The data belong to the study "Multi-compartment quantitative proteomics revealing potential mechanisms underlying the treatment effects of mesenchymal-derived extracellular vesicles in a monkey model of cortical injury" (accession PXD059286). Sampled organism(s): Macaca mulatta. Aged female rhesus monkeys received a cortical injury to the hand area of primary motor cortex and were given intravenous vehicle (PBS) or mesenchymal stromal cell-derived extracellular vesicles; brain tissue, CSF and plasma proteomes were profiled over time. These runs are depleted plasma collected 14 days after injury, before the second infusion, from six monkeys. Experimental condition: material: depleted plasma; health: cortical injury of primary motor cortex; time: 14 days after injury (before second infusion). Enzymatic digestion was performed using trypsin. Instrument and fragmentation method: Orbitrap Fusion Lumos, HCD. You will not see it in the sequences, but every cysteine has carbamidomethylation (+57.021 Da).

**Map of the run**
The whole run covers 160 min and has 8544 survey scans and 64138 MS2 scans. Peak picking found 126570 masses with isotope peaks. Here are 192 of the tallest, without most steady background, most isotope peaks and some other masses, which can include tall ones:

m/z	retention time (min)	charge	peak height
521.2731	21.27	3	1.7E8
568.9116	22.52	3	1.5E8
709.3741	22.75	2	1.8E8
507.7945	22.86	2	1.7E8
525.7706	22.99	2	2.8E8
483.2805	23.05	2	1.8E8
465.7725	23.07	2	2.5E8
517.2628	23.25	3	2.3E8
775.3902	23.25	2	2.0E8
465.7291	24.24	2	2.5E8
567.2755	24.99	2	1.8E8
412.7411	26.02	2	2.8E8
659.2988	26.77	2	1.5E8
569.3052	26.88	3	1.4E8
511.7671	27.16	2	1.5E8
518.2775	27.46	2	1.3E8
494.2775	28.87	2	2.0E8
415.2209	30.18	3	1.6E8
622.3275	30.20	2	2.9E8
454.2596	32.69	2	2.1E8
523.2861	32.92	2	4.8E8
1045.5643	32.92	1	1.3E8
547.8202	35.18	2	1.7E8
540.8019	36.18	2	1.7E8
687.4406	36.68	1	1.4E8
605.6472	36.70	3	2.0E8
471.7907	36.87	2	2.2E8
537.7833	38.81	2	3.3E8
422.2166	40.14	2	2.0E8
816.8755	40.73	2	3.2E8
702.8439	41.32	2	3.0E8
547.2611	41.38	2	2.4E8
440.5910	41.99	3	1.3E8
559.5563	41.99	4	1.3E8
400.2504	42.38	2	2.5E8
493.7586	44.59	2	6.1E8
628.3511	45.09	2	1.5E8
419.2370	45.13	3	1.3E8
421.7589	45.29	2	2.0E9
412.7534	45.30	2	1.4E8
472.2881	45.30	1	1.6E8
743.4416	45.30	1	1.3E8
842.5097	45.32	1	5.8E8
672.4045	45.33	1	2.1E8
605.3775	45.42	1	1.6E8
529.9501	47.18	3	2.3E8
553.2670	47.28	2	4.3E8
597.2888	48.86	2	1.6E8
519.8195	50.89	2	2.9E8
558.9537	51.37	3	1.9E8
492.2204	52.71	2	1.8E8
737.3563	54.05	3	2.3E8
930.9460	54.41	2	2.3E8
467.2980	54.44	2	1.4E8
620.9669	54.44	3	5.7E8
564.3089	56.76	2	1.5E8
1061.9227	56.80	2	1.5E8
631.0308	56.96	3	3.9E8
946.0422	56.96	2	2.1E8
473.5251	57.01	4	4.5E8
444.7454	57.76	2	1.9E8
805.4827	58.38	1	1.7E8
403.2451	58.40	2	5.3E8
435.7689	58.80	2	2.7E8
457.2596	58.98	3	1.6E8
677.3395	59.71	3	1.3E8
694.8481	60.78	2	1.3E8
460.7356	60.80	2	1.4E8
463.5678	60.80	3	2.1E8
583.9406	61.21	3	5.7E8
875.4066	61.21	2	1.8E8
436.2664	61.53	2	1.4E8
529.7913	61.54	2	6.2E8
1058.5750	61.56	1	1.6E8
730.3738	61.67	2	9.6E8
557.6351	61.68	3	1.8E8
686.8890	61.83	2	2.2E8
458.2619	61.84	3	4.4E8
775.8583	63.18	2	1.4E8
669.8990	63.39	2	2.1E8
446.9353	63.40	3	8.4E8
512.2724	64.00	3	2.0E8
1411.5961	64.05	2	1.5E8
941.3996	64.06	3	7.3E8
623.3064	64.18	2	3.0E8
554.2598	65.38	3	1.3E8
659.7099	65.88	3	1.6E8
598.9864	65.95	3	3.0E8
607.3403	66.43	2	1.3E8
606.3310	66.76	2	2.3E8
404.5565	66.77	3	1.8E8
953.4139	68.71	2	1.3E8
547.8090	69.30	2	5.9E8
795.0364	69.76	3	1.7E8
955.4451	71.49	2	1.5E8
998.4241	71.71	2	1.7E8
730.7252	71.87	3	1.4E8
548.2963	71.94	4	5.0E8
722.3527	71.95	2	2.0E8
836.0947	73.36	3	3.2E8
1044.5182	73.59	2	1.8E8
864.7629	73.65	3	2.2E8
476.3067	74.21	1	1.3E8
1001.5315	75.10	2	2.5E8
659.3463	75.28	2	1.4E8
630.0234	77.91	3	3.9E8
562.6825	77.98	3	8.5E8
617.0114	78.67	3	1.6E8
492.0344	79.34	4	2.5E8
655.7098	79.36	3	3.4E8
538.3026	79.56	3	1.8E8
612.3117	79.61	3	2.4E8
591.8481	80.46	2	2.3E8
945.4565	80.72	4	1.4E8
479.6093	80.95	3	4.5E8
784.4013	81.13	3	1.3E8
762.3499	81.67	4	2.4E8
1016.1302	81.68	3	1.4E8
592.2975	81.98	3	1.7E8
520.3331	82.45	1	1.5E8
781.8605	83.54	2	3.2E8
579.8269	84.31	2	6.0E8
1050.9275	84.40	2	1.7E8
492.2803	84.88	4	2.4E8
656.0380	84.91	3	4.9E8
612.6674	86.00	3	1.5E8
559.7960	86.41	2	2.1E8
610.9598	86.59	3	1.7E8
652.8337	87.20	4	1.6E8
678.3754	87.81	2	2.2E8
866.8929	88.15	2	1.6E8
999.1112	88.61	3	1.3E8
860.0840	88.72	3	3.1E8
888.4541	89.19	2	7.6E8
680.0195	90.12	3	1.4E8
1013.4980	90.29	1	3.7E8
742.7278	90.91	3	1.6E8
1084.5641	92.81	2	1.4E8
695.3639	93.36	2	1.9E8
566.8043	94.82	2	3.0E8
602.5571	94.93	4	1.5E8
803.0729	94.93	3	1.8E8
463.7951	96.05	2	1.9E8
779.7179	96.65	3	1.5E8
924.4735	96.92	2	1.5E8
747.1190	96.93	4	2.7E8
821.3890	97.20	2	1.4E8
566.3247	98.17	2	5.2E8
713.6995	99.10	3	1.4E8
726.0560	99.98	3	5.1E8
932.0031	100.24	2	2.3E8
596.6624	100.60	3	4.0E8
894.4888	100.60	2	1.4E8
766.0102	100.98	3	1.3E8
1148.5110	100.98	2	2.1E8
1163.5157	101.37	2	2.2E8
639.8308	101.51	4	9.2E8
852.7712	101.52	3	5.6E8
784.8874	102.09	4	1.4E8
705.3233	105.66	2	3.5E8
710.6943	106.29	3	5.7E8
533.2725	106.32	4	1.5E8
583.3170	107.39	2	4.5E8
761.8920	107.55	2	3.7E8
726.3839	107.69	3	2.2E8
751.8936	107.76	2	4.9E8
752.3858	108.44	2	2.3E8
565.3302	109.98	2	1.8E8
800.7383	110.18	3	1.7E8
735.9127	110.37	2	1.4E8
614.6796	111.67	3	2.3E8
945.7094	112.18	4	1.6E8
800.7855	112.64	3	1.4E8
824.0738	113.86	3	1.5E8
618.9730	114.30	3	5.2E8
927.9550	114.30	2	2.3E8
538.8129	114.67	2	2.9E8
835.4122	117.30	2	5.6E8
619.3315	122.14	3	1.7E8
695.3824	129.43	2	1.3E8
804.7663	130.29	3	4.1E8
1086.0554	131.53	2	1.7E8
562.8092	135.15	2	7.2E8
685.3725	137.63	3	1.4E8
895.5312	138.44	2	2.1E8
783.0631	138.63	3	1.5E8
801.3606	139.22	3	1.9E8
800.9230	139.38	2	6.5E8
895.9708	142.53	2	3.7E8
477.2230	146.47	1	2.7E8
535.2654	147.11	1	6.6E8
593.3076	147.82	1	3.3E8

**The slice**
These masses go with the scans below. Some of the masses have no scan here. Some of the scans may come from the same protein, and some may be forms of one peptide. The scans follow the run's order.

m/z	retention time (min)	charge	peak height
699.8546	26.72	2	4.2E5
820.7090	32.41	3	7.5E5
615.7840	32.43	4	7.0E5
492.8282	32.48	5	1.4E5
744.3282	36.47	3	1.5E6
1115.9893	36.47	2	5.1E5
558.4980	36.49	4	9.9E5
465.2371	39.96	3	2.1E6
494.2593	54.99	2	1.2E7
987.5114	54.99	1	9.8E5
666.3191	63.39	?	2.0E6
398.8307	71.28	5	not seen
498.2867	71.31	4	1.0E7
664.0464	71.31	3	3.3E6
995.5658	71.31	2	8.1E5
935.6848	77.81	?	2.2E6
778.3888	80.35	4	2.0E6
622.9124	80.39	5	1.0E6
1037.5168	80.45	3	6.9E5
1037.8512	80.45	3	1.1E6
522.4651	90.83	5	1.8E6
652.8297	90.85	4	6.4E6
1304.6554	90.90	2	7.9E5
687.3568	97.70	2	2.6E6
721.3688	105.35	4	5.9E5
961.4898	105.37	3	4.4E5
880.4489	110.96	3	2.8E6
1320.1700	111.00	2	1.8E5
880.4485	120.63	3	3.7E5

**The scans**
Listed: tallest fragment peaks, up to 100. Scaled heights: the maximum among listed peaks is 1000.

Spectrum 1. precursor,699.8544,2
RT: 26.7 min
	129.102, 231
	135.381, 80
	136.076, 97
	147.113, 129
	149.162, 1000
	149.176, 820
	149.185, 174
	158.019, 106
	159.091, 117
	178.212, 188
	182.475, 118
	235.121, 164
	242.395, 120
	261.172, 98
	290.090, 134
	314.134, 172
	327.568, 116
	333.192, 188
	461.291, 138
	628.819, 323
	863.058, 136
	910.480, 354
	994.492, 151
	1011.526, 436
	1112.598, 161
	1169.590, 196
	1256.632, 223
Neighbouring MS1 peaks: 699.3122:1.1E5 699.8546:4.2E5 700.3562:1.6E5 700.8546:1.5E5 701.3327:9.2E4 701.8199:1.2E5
Candidate sequences:
  AASGTTGTYQKWK 99%
Peaks accounted for:
- 147.113: y(1)
- 333.192: y(2)
- 461.291: y(3)
- 910.480: y(7)
- 1011.526: y(8)
- 1169.590: y(10)
- 1256.632: y(11)
- 628.819: y(11)(2+)
- 129.102: y(1)-H2O
- 994.492: y(8)-NH3
- 136.076: imm(Y)
- 159.091: imm(W)

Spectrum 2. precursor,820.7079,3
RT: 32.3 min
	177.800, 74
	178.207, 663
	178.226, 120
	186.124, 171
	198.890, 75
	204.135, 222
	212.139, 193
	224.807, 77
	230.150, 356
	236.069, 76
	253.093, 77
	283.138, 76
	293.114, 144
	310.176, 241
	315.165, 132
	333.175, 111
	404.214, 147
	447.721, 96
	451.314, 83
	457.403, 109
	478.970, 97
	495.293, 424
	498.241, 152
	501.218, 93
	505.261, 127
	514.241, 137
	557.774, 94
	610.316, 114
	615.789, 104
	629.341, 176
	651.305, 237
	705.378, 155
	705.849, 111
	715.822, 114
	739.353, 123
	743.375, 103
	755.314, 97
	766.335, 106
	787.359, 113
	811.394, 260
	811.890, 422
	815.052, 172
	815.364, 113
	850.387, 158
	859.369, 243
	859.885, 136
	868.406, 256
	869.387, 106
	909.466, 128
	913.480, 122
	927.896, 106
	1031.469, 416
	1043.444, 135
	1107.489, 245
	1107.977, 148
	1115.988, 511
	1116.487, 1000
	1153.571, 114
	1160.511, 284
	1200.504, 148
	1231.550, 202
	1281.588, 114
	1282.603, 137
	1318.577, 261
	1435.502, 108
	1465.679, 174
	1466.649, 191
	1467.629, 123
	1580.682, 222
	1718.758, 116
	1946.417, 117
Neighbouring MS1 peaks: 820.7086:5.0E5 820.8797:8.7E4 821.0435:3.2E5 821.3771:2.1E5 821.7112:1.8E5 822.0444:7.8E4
Candidate sequences:
  TKGTFAHHDFSAEYEEDGKYK 99%
Peaks accounted for:
- 310.176: y(2)
- 495.293: y(4)
- 610.316: y(5)
- 739.353: y(6)
- 868.406: y(7)
- 1031.469: y(8)
- 1160.511: y(9)
- 1231.550: y(10)
- 1318.577: y(11)
- 1580.682: y(13)
- 859.369: y(14)(2+)
- 927.896: y(15)(2+)
- 1115.988: y(19)(2+)
- 230.150: b(2)
- 743.375: b(7)
- 498.241: b(9)(2+)
- 850.387: y(7)-H2O
- 212.139: b(2)-H2O
- 1282.603: b(12)-H2O
- 1116.487: y(19)(2+) iso1

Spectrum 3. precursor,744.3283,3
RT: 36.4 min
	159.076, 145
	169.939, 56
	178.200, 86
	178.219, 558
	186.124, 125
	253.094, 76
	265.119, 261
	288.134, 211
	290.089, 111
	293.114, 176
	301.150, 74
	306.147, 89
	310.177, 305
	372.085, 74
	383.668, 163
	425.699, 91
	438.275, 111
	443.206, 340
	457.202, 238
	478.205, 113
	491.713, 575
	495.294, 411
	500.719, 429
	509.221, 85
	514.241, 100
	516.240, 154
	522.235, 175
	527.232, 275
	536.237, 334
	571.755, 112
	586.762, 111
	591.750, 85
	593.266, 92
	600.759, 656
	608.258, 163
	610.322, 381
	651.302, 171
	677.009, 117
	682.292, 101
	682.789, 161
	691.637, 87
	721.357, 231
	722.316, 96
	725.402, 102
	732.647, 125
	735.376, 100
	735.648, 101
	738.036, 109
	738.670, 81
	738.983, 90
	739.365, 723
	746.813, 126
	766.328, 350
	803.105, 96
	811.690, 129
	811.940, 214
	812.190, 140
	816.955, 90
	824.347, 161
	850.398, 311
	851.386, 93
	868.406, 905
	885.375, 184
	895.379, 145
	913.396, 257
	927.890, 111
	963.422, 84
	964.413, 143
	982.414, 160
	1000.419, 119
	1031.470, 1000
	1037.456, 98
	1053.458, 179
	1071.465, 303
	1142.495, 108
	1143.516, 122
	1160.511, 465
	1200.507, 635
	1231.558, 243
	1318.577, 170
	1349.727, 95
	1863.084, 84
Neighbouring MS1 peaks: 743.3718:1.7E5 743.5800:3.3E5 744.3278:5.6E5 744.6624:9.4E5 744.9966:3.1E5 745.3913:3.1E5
Against scan 2, the neutral mass is about 229.14 Da lighter. Shared peaks include scan 2's y(4), y(5), y(6), y(7), y(8), y(9), y(10) and y(11). Shifted by that mass, divided by the ion's charge: scan 2's b(7) to 514.241 (b(5) here), b(9)(2+) to 383.668 (b(7)(2+) here).
Candidate sequences:
  GTFAHHDFSAEYEEDGKYK 99%
Peaks accounted for:
- 310.177: y(2)
- 438.275: y(3)
- 495.294: y(4)
- 610.322: y(5)
- 739.365: y(6)
- 868.406: y(7)
- 1031.470: y(8)
- 516.240: y(8)(2+)
- 1160.511: y(9)
- 1231.558: y(10)
- 1318.577: y(11)
- 963.422: y(16)(2+)
- 691.637: y(17)(3+)
- 159.076: b(2)
- 306.147: b(3)
- 514.241: b(5)
- 651.302: b(6)
- 766.328: b(7)
- 383.668: b(7)(2+)
- 913.396: b(8)
- 457.202: b(8)(2+)
- 500.719: b(9)(2+)
- 1071.465: b(10)
- 536.237: b(10)(2+)
- 1200.507: b(11)
- 600.759: b(11)(2+)
- 682.292: b(12)(2+)
- 746.813: b(13)(2+)
- 721.357: y(6)-H2O
- 850.398: y(7)-H2O
- 851.386: y(7)-NH3
- 425.699: y(7)-H2O(2+)
- 1142.495: y(9)-H2O
- 571.755: y(9)-H2O(2+)
- 288.134: b(3)-H2O
- 895.379: b(8)-H2O
- 982.414: b(9)-H2O
- 491.713: b(9)-H2O(2+)
- 1053.458: b(10)-H2O
- 527.232: b(10)-H2O(2+)
- 591.750: b(11)-H2O(2+)
- 186.124: int GK
- 253.094: int HD
- 265.119: int EY-CO
- 293.114: int EY
- 301.150: int DGK
- 682.789: b(12)(2+) iso1

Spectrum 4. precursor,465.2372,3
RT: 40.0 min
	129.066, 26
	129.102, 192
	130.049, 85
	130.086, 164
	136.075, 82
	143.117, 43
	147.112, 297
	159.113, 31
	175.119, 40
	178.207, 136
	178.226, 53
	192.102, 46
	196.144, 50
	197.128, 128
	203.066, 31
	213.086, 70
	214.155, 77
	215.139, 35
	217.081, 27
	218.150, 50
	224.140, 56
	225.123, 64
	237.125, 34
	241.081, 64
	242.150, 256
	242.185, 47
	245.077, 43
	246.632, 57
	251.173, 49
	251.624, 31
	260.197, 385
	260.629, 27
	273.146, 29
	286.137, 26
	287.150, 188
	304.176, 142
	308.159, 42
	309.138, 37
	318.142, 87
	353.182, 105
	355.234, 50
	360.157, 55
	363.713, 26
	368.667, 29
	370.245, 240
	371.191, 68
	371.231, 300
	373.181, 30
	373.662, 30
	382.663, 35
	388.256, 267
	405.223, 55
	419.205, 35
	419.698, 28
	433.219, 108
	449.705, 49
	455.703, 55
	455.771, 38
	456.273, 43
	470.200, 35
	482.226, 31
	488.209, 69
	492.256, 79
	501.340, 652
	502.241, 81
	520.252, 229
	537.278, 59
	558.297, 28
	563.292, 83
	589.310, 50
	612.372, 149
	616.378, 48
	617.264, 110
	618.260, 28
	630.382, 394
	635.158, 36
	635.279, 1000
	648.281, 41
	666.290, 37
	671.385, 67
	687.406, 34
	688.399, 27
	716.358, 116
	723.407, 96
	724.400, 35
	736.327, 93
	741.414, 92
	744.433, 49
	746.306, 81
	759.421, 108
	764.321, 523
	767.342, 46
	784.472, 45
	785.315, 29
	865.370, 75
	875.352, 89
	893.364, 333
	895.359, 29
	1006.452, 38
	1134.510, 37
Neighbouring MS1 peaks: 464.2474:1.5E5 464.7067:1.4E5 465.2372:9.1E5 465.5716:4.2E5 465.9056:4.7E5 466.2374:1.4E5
Candidate sequences:
  FRESDEEIQIK 99%
Peaks accounted for:
- 147.112: y(1)
- 260.197: y(2)
- 388.256: y(3)
- 501.340: y(4)
- 251.173: y(4)(2+)
- 630.382: y(5)
- 759.421: y(6)
- 304.176: b(2)
- 433.219: b(3)
- 520.252: b(4)
- 260.629: b(4)(2+)
- 635.279: b(5)
- 318.142: b(5)(2+)
- 764.321: b(6)
- 382.663: b(6)(2+)
- 893.364: b(7)
- 1006.452: b(8)
- 1134.510: b(9)
- 129.102: y(1)-H2O
- 130.086: y(1)-NH3
- 242.185: y(2)-H2O
- 370.245: y(3)-H2O
- 371.231: y(3)-NH3
- 612.372: y(5)-H2O
- 741.414: y(6)-H2O
- 287.150: b(2)-NH3
- 502.241: b(4)-H2O
- 251.624: b(4)-H2O(2+)
- 617.264: b(5)-H2O
- 309.138: b(5)-H2O(2+)
- 746.306: b(6)-H2O
- 373.662: b(6)-H2O(2+)
- 875.352: b(7)-H2O
- 405.223: a(3)
- 492.256: a(4)
- 736.327: a(6)
- 865.370: a(7)
- 203.066: int SD
- 214.155: int IQ-CO
- 217.081: int ES
- 242.150: int IQ
- 245.077: int DE
- 353.182: int EIQ-H2O
- 355.234: int IQI
- 371.191: int EIQ
- 373.181: int RES
- 488.209: int RESD

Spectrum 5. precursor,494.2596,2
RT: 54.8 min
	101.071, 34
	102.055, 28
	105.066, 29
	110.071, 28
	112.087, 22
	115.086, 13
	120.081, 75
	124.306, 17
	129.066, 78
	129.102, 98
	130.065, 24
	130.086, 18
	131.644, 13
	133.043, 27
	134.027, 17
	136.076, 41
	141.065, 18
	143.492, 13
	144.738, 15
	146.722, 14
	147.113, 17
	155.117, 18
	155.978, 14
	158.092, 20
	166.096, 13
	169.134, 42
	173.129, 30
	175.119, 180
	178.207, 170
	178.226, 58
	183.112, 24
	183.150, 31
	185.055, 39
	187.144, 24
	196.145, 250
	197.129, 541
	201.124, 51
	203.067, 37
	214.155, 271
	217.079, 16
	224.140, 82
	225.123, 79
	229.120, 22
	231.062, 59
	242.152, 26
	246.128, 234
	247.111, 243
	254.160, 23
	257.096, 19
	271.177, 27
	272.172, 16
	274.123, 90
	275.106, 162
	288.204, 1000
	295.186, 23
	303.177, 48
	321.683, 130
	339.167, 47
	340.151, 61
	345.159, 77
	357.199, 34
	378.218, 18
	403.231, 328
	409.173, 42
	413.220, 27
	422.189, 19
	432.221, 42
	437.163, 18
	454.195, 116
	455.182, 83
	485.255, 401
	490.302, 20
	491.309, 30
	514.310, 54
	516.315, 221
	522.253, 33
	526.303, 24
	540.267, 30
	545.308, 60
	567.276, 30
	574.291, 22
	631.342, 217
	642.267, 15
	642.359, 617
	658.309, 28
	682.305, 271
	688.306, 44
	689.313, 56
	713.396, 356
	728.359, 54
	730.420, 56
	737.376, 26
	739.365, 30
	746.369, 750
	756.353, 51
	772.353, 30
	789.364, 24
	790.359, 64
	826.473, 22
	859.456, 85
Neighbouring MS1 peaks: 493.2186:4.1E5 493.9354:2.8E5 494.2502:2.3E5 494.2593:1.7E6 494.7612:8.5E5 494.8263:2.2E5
Candidate sequences:
  QIDDIDLR 99%
Peaks accounted for:
- 175.119: y(1)
- 288.204: y(2)
- 403.231: y(3)
- 516.315: y(4)
- 631.342: y(5)
- 746.369: y(6)
- 859.456: y(7)
- 242.152: b(2)
- 158.092: y(1)-NH3
- 271.177: y(2)-NH3
- 728.359: y(6)-H2O
- 224.140: b(2)-H2O
- 225.123: b(2)-NH3
- 339.167: b(3)-H2O
- 340.151: b(3)-NH3
- 454.195: b(4)-H2O
- 455.182: b(4)-NH3
- 567.276: b(5)-H2O
- 682.305: b(6)-H2O
- 101.071: a(1)
- 214.155: a(2)
- 485.255: precursor-H2O(2+)
- 201.124: int ID-CO
- 203.067: int DD-CO
- 229.120: int ID
- 231.062: int DD
- 112.087: imm(R-NH3)

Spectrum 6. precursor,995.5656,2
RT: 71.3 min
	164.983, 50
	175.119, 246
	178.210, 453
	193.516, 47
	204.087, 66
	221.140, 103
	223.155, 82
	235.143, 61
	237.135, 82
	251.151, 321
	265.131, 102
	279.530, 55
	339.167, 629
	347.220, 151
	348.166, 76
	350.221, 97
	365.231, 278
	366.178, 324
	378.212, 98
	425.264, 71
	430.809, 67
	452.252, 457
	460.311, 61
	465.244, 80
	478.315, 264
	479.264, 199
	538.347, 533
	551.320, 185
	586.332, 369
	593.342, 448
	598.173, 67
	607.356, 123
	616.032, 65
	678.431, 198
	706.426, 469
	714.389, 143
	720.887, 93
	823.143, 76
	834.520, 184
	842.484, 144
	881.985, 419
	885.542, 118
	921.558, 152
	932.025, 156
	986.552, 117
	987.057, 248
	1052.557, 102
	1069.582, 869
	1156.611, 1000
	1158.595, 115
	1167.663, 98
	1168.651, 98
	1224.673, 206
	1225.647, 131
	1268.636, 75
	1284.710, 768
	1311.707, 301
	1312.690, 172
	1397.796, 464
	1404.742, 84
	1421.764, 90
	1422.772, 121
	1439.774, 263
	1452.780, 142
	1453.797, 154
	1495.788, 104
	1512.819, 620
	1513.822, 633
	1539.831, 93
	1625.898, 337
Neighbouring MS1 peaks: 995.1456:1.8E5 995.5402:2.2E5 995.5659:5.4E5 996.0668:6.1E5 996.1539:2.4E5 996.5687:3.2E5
Candidate sequences:
  KVHLDIKSPAFTDLHLR 99%
Peaks accounted for:
- 175.119: y(1)
- 425.264: y(3)
- 538.347: y(4)
- 1069.582: y(9)
- 1156.611: y(10)
- 1284.710: y(11)
- 1397.796: y(12)
- 1512.819: y(13)
- 1625.898: y(14)
- 881.985: y(15)(2+)
- 365.231: b(3)
- 478.315: b(4)
- 593.342: b(5)
- 706.426: b(6)
- 834.520: b(7)
- 921.558: b(8)
- 1452.780: b(13)
- 1052.557: y(9)-NH3
- 1495.788: y(13)-NH3
- 347.220: b(3)-H2O
- 678.431: a(6)
- 986.552: precursor-H2O(2+)
- 987.057: precursor-NH3(2+)
- 223.155: int HL-CO
- 237.135: int VH
- 251.151: int HL
- 350.221: int VHL
- 366.178: int HLD
- 465.244: int VHLD
- 479.264: int HLDI
- 1513.822: y(13) iso1

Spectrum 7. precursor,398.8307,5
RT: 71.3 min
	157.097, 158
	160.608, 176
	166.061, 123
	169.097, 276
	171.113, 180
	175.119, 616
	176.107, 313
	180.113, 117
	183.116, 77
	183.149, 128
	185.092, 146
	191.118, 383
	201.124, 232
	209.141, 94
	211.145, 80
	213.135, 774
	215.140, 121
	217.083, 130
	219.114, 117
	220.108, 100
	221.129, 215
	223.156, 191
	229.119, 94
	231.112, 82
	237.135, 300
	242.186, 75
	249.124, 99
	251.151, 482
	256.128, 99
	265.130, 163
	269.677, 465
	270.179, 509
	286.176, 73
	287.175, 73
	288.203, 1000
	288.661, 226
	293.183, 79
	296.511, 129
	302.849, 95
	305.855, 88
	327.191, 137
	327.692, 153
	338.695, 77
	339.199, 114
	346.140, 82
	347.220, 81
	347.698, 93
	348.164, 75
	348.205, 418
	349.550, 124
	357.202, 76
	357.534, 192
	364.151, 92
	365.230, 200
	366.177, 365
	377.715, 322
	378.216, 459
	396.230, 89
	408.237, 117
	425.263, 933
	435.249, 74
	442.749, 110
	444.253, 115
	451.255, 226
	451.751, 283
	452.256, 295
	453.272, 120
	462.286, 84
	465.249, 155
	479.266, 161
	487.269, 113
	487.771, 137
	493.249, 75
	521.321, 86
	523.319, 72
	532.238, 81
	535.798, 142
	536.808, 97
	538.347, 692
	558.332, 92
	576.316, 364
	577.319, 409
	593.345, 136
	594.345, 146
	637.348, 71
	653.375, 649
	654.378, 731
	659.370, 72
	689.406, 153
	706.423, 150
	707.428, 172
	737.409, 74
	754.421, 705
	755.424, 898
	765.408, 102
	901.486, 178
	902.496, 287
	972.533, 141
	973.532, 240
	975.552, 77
The same neutral mass as scan 6, in a different charge state and at about the same time. Recurring here: scan 6's b(3), b(5), b(6), y(1), y(3) and y(4).
Candidate sequences:
  KVHLDIKSPAFTDLHLR 99%
Peaks accounted for:
- 175.119: y(1)
- 288.203: y(2)
- 425.263: y(3)
- 213.135: y(3)(2+)
- 538.347: y(4)
- 269.677: y(4)(2+)
- 653.375: y(5)
- 327.191: y(5)(2+)
- 754.421: y(6)
- 377.715: y(6)(2+)
- 901.486: y(7)
- 451.255: y(7)(2+)
- 972.533: y(8)
- 357.202: y(9)(3+)
- 365.230: b(3)
- 183.116: b(3)(2+)
- 593.345: b(5)
- 706.423: b(6)
- 408.237: y(3)-NH3
- 521.321: y(4)-NH3
- 211.145: b(2)-NH3
- 347.220: b(3)-H2O
- 348.205: b(3)-NH3
- 576.316: b(5)-NH3
- 288.661: b(5)-NH3(2+)
- 689.406: b(6)-NH3
- 536.808: b(10)-NH3(2+)
- 157.097: int SP-CO
- 169.097: int PA
- 185.092: int SP
- 191.118: int AF-CO
- 201.124: int LD-CO
- 209.141: int VH-CO
- 217.083: int TD
- 219.114: int AF
- 221.129: int FT-CO
- 223.156: int HL-CO
- 229.119: int LD
- 231.112: int FT-H2O
- 237.135: int VH
- 242.186: int IK
- 249.124: int FT
- 251.151: int HL
- 256.128: int SPA
- 346.140: int FTD-H2O
- 364.151: int FTD
- 366.177: int HLD
- 465.249: int VHLD
- 479.266: int HLDI
- 532.238: int PAFTD

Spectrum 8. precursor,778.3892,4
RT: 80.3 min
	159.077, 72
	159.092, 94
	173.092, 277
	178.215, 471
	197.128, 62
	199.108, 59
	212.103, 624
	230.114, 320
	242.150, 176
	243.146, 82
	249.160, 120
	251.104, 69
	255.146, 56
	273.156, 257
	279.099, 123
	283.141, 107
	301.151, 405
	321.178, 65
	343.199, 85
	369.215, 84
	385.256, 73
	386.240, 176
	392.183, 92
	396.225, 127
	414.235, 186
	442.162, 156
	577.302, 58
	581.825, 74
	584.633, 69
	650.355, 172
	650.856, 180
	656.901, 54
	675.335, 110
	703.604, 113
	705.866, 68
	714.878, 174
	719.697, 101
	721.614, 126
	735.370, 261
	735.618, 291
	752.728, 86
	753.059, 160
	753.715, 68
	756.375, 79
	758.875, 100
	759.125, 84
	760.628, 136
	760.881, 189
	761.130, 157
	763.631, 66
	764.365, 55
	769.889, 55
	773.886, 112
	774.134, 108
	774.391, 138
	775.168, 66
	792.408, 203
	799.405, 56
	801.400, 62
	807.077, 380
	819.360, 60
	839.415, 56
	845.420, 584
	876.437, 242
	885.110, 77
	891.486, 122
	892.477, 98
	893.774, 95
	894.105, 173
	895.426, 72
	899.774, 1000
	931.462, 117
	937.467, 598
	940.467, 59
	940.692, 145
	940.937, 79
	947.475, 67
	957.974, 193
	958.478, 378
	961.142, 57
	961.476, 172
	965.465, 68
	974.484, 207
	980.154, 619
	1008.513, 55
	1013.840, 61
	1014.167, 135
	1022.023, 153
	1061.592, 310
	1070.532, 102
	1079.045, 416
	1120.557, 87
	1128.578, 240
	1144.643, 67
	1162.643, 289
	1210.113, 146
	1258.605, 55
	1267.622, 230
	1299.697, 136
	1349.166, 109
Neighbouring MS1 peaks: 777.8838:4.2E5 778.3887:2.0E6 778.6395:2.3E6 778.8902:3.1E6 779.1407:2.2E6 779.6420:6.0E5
Candidate sequences:
  ATGALYDYVNKYHWEHTGLTLREASSK 99%
Peaks accounted for:
- 321.178: y(3)
- 891.486: y(8)
- 1061.592: y(10)
- 1162.643: y(11)
- 581.825: y(11)(2+)
- 1299.697: y(12)
- 650.355: y(12)(2+)
- 714.878: y(13)(2+)
- 876.437: y(15)(2+)
- 584.633: y(15)(3+)
- 957.974: y(16)(2+)
- 1022.023: y(17)(2+)
- 1079.045: y(18)(2+)
- 719.697: y(18)(3+)
- 1128.578: y(19)(2+)
- 752.728: y(19)(3+)
- 1210.113: y(20)(2+)
- 807.077: y(20)(3+)
- 1267.622: y(21)(2+)
- 845.420: y(21)(3+)
- 1349.166: y(22)(2+)
- 899.774: y(22)(3+)
- 937.467: y(23)(3+)
- 961.142: y(24)(3+)
- 980.154: y(25)(3+)
- 735.370: y(25)(4+)
- 1013.840: y(26)(3+)
- 760.628: y(26)(4+)
- 173.092: b(2)
- 230.114: b(3)
- 301.151: b(4)
- 414.235: b(5)
- 577.302: b(6)
- 1144.643: y(11)-H2O
- 705.866: y(13)-H2O(2+)
- 799.405: y(14)-NH3(2+)
- 1070.532: y(18)-NH3(2+)
- 212.103: b(3)-H2O
- 283.141: b(4)-H2O
- 396.225: b(5)-H2O
- 273.156: a(4)
- 386.240: a(5)
- 773.886: precursor-H2O(4+)
- 774.134: precursor-NH3(4+)
- 159.077: int TG
- 242.150: int GAL
- 243.146: int NK
- 251.104: int YD-CO
- 279.099: int YD
- 343.199: int TGAL
- 392.183: int LYD
- 442.162: int YDY
- 159.092: imm(W)
- 650.856: y(12)(2+) iso1
- 735.618: y(25)(4+) iso1
- 753.059: y(19)(3+) iso1
- 760.881: y(26)(4+) iso1
- 761.130: y(26)(4+) iso2
- 774.391: precursor-NH3(4+) iso1
- 958.478: y(16)(2+) iso1
- 961.476: y(24)(3+) iso1
- 1014.167: y(26)(3+) iso1

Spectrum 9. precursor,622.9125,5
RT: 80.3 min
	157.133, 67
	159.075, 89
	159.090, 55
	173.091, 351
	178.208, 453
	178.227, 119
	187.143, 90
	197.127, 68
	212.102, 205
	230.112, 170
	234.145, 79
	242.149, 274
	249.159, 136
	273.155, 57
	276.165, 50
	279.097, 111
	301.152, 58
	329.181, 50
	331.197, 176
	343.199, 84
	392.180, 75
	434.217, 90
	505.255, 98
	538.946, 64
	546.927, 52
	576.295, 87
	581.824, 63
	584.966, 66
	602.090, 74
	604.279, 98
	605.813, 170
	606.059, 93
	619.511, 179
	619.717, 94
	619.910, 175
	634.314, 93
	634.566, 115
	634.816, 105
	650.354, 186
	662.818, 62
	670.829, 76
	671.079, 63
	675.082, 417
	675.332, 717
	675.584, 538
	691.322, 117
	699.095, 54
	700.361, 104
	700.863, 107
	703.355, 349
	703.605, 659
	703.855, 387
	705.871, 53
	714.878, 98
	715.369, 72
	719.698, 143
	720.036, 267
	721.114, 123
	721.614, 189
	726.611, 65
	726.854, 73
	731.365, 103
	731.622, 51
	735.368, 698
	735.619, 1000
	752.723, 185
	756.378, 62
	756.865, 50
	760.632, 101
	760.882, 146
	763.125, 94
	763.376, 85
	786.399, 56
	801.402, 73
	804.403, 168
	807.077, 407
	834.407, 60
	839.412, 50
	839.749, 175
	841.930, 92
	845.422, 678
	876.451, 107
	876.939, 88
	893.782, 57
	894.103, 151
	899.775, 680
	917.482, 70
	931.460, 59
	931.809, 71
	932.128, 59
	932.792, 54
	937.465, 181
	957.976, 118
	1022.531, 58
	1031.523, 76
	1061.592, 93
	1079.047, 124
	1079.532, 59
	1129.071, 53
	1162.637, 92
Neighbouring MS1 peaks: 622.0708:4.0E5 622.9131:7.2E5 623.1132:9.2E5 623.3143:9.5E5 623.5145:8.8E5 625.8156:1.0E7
Same neutral mass as scan 8, in a different charge state and at about the same time. Recurring here: scan 8's y(16)(2+), y(18)(2+), y(18)(3+), y(19)(3+), y(20)(3+), y(21)(3+), y(22)(3+) and y(23)(3+).
Candidate sequences:
  ATGALYDYVNKYHWEHTGLTLREASSK 99%
Peaks accounted for:
- 234.145: y(2)
- 1061.592: y(10)
- 1162.637: y(11)
- 581.824: y(11)(2+)
- 650.354: y(12)(2+)
- 714.878: y(13)(2+)
- 538.946: y(14)(3+)
- 876.451: y(15)(2+)
- 957.976: y(16)(2+)
- 1079.047: y(18)(2+)
- 719.698: y(18)(3+)
- 752.723: y(19)(3+)
- 807.077: y(20)(3+)
- 845.422: y(21)(3+)
- 899.775: y(22)(3+)
- 937.465: y(23)(3+)
- 173.091: b(2)
- 230.112: b(3)
- 301.152: b(4)
- 705.871: y(13)-H2O(2+)
- 212.102: b(3)-H2O
- 273.155: a(4)
- 619.511: precursor-NH3(5+)
- 242.149: int GAL
- 343.199: int TGAL
- 392.180: int LYD
- 159.090: imm(W)
- 619.717: precursor-NH3(5+) iso1
- 720.036: y(18)(3+) iso1

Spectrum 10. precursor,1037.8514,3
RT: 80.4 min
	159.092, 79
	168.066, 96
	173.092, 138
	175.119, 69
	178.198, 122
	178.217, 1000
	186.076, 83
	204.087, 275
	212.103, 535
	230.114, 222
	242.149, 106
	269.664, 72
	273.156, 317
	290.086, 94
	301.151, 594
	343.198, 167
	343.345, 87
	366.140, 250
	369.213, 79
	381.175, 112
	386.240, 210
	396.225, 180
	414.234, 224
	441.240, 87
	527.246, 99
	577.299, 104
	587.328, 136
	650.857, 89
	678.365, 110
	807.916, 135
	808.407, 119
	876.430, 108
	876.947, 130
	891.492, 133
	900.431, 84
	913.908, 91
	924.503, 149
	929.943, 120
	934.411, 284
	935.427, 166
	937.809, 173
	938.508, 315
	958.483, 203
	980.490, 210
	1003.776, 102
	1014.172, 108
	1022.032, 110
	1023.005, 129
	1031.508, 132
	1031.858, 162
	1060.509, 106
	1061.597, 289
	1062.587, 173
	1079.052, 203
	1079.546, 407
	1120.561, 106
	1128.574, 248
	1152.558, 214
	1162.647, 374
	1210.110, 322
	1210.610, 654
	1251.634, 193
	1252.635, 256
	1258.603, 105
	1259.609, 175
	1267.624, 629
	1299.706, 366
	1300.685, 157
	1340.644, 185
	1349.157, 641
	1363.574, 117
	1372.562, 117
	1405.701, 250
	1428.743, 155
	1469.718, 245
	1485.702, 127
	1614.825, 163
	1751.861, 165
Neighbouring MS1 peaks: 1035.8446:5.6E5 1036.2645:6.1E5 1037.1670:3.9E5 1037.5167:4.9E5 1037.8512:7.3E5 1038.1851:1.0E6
Candidate sequences:
  ATGALYDYVNKYHWEHTGLTLREASSK as its M+1 isotope 99%
Peaks accounted for:
- 891.492: y(8)
- 1061.597: y(10)
- 1162.647: y(11)
- 1299.706: y(12)
- 1428.743: y(13)
- 1614.825: y(14)
- 807.916: y(14)(2+)
- 1022.032: y(17)(2+)
- 1079.052: y(18)(2+)
- 1128.574: y(19)(2+)
- 1210.110: y(20)(2+)
- 1267.624: y(21)(2+)
- 1349.157: y(22)(2+)
- 1405.701: y(23)(2+)
- 1469.718: y(25)(2+)
- 173.092: b(2)
- 230.114: b(3)
- 301.151: b(4)
- 414.234: b(5)
- 577.299: b(6)
- 1340.644: y(22)-NH3(2+)
- 212.103: b(3)-H2O
- 396.225: b(5)-H2O
- 273.156: a(4)
- 386.240: a(5)
- 1031.508: precursor-H2O(3+)
- 242.149: int GAL
- 343.198: int TGAL
- 159.092: imm(W)
- 1079.546: y(18)(2+) iso1
- 1210.610: y(20)(2+) iso1

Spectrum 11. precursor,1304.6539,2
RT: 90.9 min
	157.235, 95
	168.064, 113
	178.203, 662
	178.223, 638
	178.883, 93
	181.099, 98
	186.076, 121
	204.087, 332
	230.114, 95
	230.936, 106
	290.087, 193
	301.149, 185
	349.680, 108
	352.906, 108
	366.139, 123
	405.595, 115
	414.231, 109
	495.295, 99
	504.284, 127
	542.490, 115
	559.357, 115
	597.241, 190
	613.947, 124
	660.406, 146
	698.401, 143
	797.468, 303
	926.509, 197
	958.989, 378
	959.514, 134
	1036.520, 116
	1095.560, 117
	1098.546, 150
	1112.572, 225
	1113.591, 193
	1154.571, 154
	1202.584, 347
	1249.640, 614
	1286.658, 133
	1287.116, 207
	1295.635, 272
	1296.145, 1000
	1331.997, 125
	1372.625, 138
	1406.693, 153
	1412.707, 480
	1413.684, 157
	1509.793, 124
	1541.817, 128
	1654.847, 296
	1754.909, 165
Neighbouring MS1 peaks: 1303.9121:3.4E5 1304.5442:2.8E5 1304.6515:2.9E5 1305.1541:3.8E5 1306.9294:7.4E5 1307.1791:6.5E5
Relative to scan 9, this peptide measures about 502.23 Da lighter. Shared peaks include that scan's b(3) and b(4). Shifted by that mass: scan 9's y(10) to 559.357 (y(5) here), y(11) to 660.406 (y(6) here).
Candidate sequences:
  ATGALYDYVNKYHWEHTGLTLR 99%
Peaks accounted for:
- 559.357: y(5)
- 660.406: y(6)
- 797.468: y(7)
- 926.509: y(8)
- 1112.572: y(9)
- 1249.640: y(10)
- 1412.707: y(11)
- 1654.847: y(13)
- 958.989: y(15)(2+)
- 1154.571: y(18)(2+)
- 230.114: b(3)
- 301.149: b(4)
- 414.231: b(5)
- 1095.560: y(9)-NH3
- 1295.635: precursor-H2O(2+)
- 1296.145: precursor-NH3(2+)

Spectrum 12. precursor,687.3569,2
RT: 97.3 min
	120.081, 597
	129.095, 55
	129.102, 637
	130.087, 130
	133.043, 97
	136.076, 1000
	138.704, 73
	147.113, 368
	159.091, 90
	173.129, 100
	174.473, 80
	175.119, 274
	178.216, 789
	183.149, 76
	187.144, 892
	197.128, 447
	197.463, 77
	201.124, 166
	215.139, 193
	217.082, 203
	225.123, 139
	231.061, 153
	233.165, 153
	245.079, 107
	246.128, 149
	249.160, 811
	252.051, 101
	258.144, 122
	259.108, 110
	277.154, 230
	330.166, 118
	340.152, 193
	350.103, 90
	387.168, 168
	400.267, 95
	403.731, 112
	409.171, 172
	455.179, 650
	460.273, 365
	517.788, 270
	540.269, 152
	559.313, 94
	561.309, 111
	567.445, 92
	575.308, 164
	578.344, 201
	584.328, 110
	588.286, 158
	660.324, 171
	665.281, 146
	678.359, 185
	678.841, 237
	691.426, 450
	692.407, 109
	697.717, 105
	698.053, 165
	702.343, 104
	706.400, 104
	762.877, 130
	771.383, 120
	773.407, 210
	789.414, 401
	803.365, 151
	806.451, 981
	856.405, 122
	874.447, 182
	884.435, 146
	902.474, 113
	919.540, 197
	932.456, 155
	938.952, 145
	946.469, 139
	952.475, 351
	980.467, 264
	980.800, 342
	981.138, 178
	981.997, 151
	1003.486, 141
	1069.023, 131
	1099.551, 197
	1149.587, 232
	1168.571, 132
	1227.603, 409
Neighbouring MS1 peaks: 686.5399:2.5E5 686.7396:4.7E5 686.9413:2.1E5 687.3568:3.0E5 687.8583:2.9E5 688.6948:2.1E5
Candidate sequences:
  (-17.03)-QIDDIDLRFQK 99%
Peaks accounted for:
- 147.113: y(1)
- 578.344: y(4)
- 691.426: y(5)
- 806.451: y(6)
- 403.731: y(6)(2+)
- 919.540: y(7)
- 460.273: y(7)(2+)
- 517.788: y(8)(2+)
- 1149.587: y(9)
- 225.123: b(2)
- 340.152: b(3)
- 455.179: b(4)
- 952.475: b(8)
- 1099.551: b(9)
- 1227.603: b(10)
- 129.102: y(1)-H2O
- 130.087: y(1)-NH3
- 258.144: y(2)-NH3
- 665.281: b(6)-H2O
- 197.128: a(2)
- 678.359: precursor-H2O(2+)
- 678.841: precursor-NH3(2+)
- 120.081: imm(F)

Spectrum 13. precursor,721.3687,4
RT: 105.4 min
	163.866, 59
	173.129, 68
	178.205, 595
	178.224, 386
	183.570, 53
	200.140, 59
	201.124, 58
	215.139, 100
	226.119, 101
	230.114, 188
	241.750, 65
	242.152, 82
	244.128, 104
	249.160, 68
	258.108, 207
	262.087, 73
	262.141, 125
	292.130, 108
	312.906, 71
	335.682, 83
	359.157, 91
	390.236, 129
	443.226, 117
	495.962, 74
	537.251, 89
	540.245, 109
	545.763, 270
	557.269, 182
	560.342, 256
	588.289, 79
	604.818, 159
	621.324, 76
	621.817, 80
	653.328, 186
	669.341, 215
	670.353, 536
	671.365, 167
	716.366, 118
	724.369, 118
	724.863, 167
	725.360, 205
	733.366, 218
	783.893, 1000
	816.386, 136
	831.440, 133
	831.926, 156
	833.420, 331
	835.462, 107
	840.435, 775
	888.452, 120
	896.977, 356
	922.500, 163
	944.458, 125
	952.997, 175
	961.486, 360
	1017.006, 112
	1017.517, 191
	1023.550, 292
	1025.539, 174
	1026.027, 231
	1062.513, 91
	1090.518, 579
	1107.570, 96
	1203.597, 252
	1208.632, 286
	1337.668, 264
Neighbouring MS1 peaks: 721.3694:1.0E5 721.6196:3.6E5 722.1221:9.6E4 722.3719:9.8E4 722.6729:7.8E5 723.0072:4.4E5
Candidate sequences:
  DKAQNLYQELLTQEGQTSFQGLKDK 98%
Peaks accounted for:
- 262.141: y(2)
- 390.236: y(3)
- 560.342: y(5)
- 835.462: y(7)
- 922.500: y(8)
- 1023.550: y(9)
- 1208.632: y(11)
- 604.818: y(11)(2+)
- 1337.668: y(12)
- 669.341: y(12)(2+)
- 733.366: y(13)(2+)
- 783.893: y(14)(2+)
- 840.435: y(15)(2+)
- 896.977: y(16)(2+)
- 1025.539: y(18)(2+)
- 244.128: b(2)
- 443.226: b(4)
- 557.269: b(5)
- 670.353: b(6)
- 335.682: b(6)(2+)
- 833.420: b(7)
- 961.486: b(8)
- 1090.518: b(9)
- 545.763: b(9)(2+)
- 1203.597: b(10)
- 724.369: y(13)-H2O(2+)
- 724.863: y(13)-NH3(2+)
- 831.926: y(15)-NH3(2+)
- 1017.006: y(18)-NH3(2+)
- 226.119: b(2)-H2O
- 540.245: b(5)-NH3
- 653.328: b(6)-NH3
- 816.386: b(7)-NH3
- 944.458: b(8)-NH3
- 537.251: b(9)-NH3(2+)
- 200.140: int KA
- 215.139: int LT
- 230.114: int TQ
- 258.108: int QE
- 292.130: int YQ
- 359.157: int TQE
- 725.360: y(13)-NH3(2+) iso1

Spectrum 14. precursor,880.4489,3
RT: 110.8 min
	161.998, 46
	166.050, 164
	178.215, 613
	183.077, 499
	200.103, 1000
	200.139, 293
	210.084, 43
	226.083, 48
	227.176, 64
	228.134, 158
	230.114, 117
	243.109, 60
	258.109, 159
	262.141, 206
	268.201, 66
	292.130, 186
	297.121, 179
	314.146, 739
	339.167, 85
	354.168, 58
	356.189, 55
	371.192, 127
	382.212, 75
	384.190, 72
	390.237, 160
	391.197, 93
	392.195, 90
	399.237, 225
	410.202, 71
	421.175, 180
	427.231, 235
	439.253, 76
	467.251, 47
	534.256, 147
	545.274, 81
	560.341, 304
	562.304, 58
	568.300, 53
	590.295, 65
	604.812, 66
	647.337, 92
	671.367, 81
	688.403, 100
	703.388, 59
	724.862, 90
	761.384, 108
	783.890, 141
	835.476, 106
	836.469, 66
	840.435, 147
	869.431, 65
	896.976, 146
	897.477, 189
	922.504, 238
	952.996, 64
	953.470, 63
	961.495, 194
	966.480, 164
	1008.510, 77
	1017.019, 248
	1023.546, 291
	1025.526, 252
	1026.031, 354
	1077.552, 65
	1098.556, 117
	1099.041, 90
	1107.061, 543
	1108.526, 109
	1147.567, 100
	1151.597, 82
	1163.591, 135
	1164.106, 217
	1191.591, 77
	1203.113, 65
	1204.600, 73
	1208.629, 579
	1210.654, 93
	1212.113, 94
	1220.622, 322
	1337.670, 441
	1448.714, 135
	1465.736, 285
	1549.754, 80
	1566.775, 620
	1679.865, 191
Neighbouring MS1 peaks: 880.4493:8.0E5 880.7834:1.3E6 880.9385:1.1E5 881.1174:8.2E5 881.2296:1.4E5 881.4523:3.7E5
Against scan 13, the neutral mass is about 243.12 Da lighter. The peaks in common include scan 13's y(9), y(11), y(11)(2+), y(12), y(14)(2+), y(15)(2+), y(16)(2+) and y(18)(2+). Moved by the same mass: scan 13's b(4) to 200.103 (b(2) here), b(5) to 314.146 (b(3) here), b(6) to 427.231 (b(4) here), b(7) to 590.295 (b(5) here).
Candidate sequences:
  AQNLYQELLTQEGQTSFQGLKDK 99%
Peaks accounted for:
- 262.141: y(2)
- 390.237: y(3)
- 560.341: y(5)
- 688.403: y(6)
- 835.476: y(7)
- 922.504: y(8)
- 1023.546: y(9)
- 1151.597: y(10)
- 1208.629: y(11)
- 604.812: y(11)(2+)
- 1337.670: y(12)
- 1465.736: y(13)
- 1566.775: y(14)
- 783.890: y(14)(2+)
- 1679.865: y(15)
- 840.435: y(15)(2+)
- 896.976: y(16)(2+)
- 961.495: y(17)(2+)
- 1025.526: y(18)(2+)
- 1107.061: y(19)(2+)
- 1163.591: y(20)(2+)
- 1220.622: y(21)(2+)
- 200.103: b(2)
- 314.146: b(3)
- 427.231: b(4)
- 590.295: b(5)
- 671.367: y(6)-NH3
- 1191.591: y(11)-NH3
- 1448.714: y(13)-NH3
- 724.862: y(13)-NH3(2+)
- 1549.754: y(14)-NH3
- 952.996: y(17)-NH3(2+)
- 1017.019: y(18)-NH3(2+)
- 1098.556: y(19)-NH3(2+)
- 1212.113: y(21)-NH3(2+)
- 183.077: b(2)-NH3
- 297.121: b(3)-NH3
- 410.202: b(4)-NH3
- 399.237: a(4)
- 200.139: int NL-CO
- 227.176: int LL
- 228.134: int NL
- 230.114: int TQ
- 243.109: int QN
- 258.109: int QE
- 292.130: int YQ
- 371.192: int QEL
- 391.197: int NLY
- 421.175: int YQE
- 534.256: int LYQE
- 897.477: y(16)(2+) iso1
- 1026.031: y(18)(2+) iso1

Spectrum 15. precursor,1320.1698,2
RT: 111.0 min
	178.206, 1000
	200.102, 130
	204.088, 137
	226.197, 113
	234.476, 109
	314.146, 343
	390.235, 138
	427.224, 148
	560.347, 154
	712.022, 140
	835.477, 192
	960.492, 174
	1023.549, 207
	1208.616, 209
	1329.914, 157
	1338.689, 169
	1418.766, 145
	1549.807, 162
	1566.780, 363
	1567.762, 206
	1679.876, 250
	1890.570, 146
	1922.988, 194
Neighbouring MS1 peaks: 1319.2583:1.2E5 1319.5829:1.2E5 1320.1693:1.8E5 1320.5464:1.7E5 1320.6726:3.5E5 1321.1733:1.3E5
Same neutral mass as scan 14, in a different charge state and at about the same time. Recurring here: that scan's b(4), y(3), y(5), y(7), y(9), y(11), y(14) and y(15).
Candidate sequences:
  AQNLYQELLTQEGQTSFQGLKDK 90%
Peaks accounted for:
- 390.235: y(3)
- 560.347: y(5)
- 835.477: y(7)
- 1023.549: y(9)
- 1208.616: y(11)
- 1566.780: y(14)
- 1679.876: y(15)
- 200.102: b(2)
- 314.146: b(3)
- 427.224: b(4)
- 960.492: b(8)

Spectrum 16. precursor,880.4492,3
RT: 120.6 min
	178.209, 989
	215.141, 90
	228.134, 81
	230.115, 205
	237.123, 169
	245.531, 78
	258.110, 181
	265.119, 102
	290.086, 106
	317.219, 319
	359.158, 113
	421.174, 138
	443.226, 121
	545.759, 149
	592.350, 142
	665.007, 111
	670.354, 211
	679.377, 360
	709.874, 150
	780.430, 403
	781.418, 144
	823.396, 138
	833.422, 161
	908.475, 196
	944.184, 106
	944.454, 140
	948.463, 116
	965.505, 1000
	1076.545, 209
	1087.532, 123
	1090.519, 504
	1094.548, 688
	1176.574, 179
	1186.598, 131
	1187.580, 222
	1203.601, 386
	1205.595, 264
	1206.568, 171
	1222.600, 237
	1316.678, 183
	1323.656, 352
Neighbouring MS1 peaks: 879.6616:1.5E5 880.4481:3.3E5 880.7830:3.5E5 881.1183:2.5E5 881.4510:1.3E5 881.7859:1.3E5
Relative to scan 13, the neutral mass is about 243.12 Da lighter. Shared peaks include scan 13's b(4), b(6), b(7), b(9), b(9)(2+) and b(10). Shifted by that mass: scan 13's y(5) to 317.219 (y(3) here), y(7) to 592.350 (y(5) here), y(8) to 679.377 (y(6) here), y(9) to 780.430 (y(7) here), y(11) to 965.505 (y(9) here).
Candidate sequences:
  DKAQNLYQELLTQEGQTSFQGLK 99%
Peaks accounted for:
- 317.219: y(3)
- 592.350: y(5)
- 679.377: y(6)
- 780.430: y(7)
- 908.475: y(8)
- 965.505: y(9)
- 1094.548: y(10)
- 1222.600: y(11)
- 1323.656: y(12)
- 443.226: b(4)
- 670.354: b(6)
- 833.422: b(7)
- 1090.519: b(9)
- 545.759: b(9)(2+)
- 1203.601: b(10)
- 1316.678: b(11)
- 1076.545: y(10)-H2O
- 1205.595: y(11)-NH3
- 709.874: y(13)-H2O(2+)
- 944.454: b(8)-NH3
- 215.141: int LT
- 228.134: int NL
- 230.115: int TQ
- 258.110: int QE
- 359.158: int TQE
- 421.174: int YQE

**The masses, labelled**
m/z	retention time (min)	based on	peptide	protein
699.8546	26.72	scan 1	AASGTTGTYQKWK	APOB
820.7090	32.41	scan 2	TKGTFAHHDFSAEYEEDGKYK	APOB
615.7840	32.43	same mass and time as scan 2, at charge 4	TKGTFAHHDFSAEYEEDGKYK	APOB
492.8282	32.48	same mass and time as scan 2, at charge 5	TKGTFAHHDFSAEYEEDGKYK	APOB
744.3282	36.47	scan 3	GTFAHHDFSAEYEEDGKYK	APOB
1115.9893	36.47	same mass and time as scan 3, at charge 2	GTFAHHDFSAEYEEDGKYK	APOB
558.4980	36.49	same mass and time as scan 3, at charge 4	GTFAHHDFSAEYEEDGKYK	APOB
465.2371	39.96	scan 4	FRESDEEIQIK	APOB
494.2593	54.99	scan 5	QIDDIDLR	APOB
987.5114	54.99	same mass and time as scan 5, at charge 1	QIDDIDLR	APOB
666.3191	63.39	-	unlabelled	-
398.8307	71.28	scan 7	KVHLDIKSPAFTDLHLR	APOB
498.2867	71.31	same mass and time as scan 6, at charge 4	KVHLDIKSPAFTDLHLR	APOB
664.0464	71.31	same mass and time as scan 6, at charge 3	KVHLDIKSPAFTDLHLR	APOB
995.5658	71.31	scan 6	KVHLDIKSPAFTDLHLR	APOB
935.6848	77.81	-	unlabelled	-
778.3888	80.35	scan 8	ATGALYDYVNKYHWEHTGLTLREASSK	APOB
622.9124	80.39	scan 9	ATGALYDYVNKYHWEHTGLTLREASSK	APOB
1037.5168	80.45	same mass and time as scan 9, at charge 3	ATGALYDYVNKYHWEHTGLTLREASSK	APOB
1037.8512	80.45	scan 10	ATGALYDYVNKYHWEHTGLTLREASSK as its M+1 isotope	APOB
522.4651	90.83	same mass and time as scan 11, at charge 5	ATGALYDYVNKYHWEHTGLTLR	APOB
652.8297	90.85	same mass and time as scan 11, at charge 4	ATGALYDYVNKYHWEHTGLTLR	APOB
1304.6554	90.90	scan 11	ATGALYDYVNKYHWEHTGLTLR	APOB
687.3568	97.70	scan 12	(-17.03)-QIDDIDLRFQK	APOB
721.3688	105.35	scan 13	DKAQNLYQELLTQEGQTSFQGLKDK	APOB
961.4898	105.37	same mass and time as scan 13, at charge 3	DKAQNLYQELLTQEGQTSFQGLKDK	APOB
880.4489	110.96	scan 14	AQNLYQELLTQEGQTSFQGLKDK	APOB
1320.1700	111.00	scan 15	AQNLYQELLTQEGQTSFQGLKDK	APOB
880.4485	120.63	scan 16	DKAQNLYQELLTQEGQTSFQGLK	APOB

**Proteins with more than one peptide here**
- Scans 1, 2, 3, 4, 5, 6, 7, 8, 9, 10, 11, 12, 13, 14, 15 and 16: 12 peptides of Apolipoprotein B-100 (APOB, F7CEU1). These scans cover residues 3941-3961, 3969-3985, 4037-4047, 4069-4095 and 4114-4162 of its 4555 residues.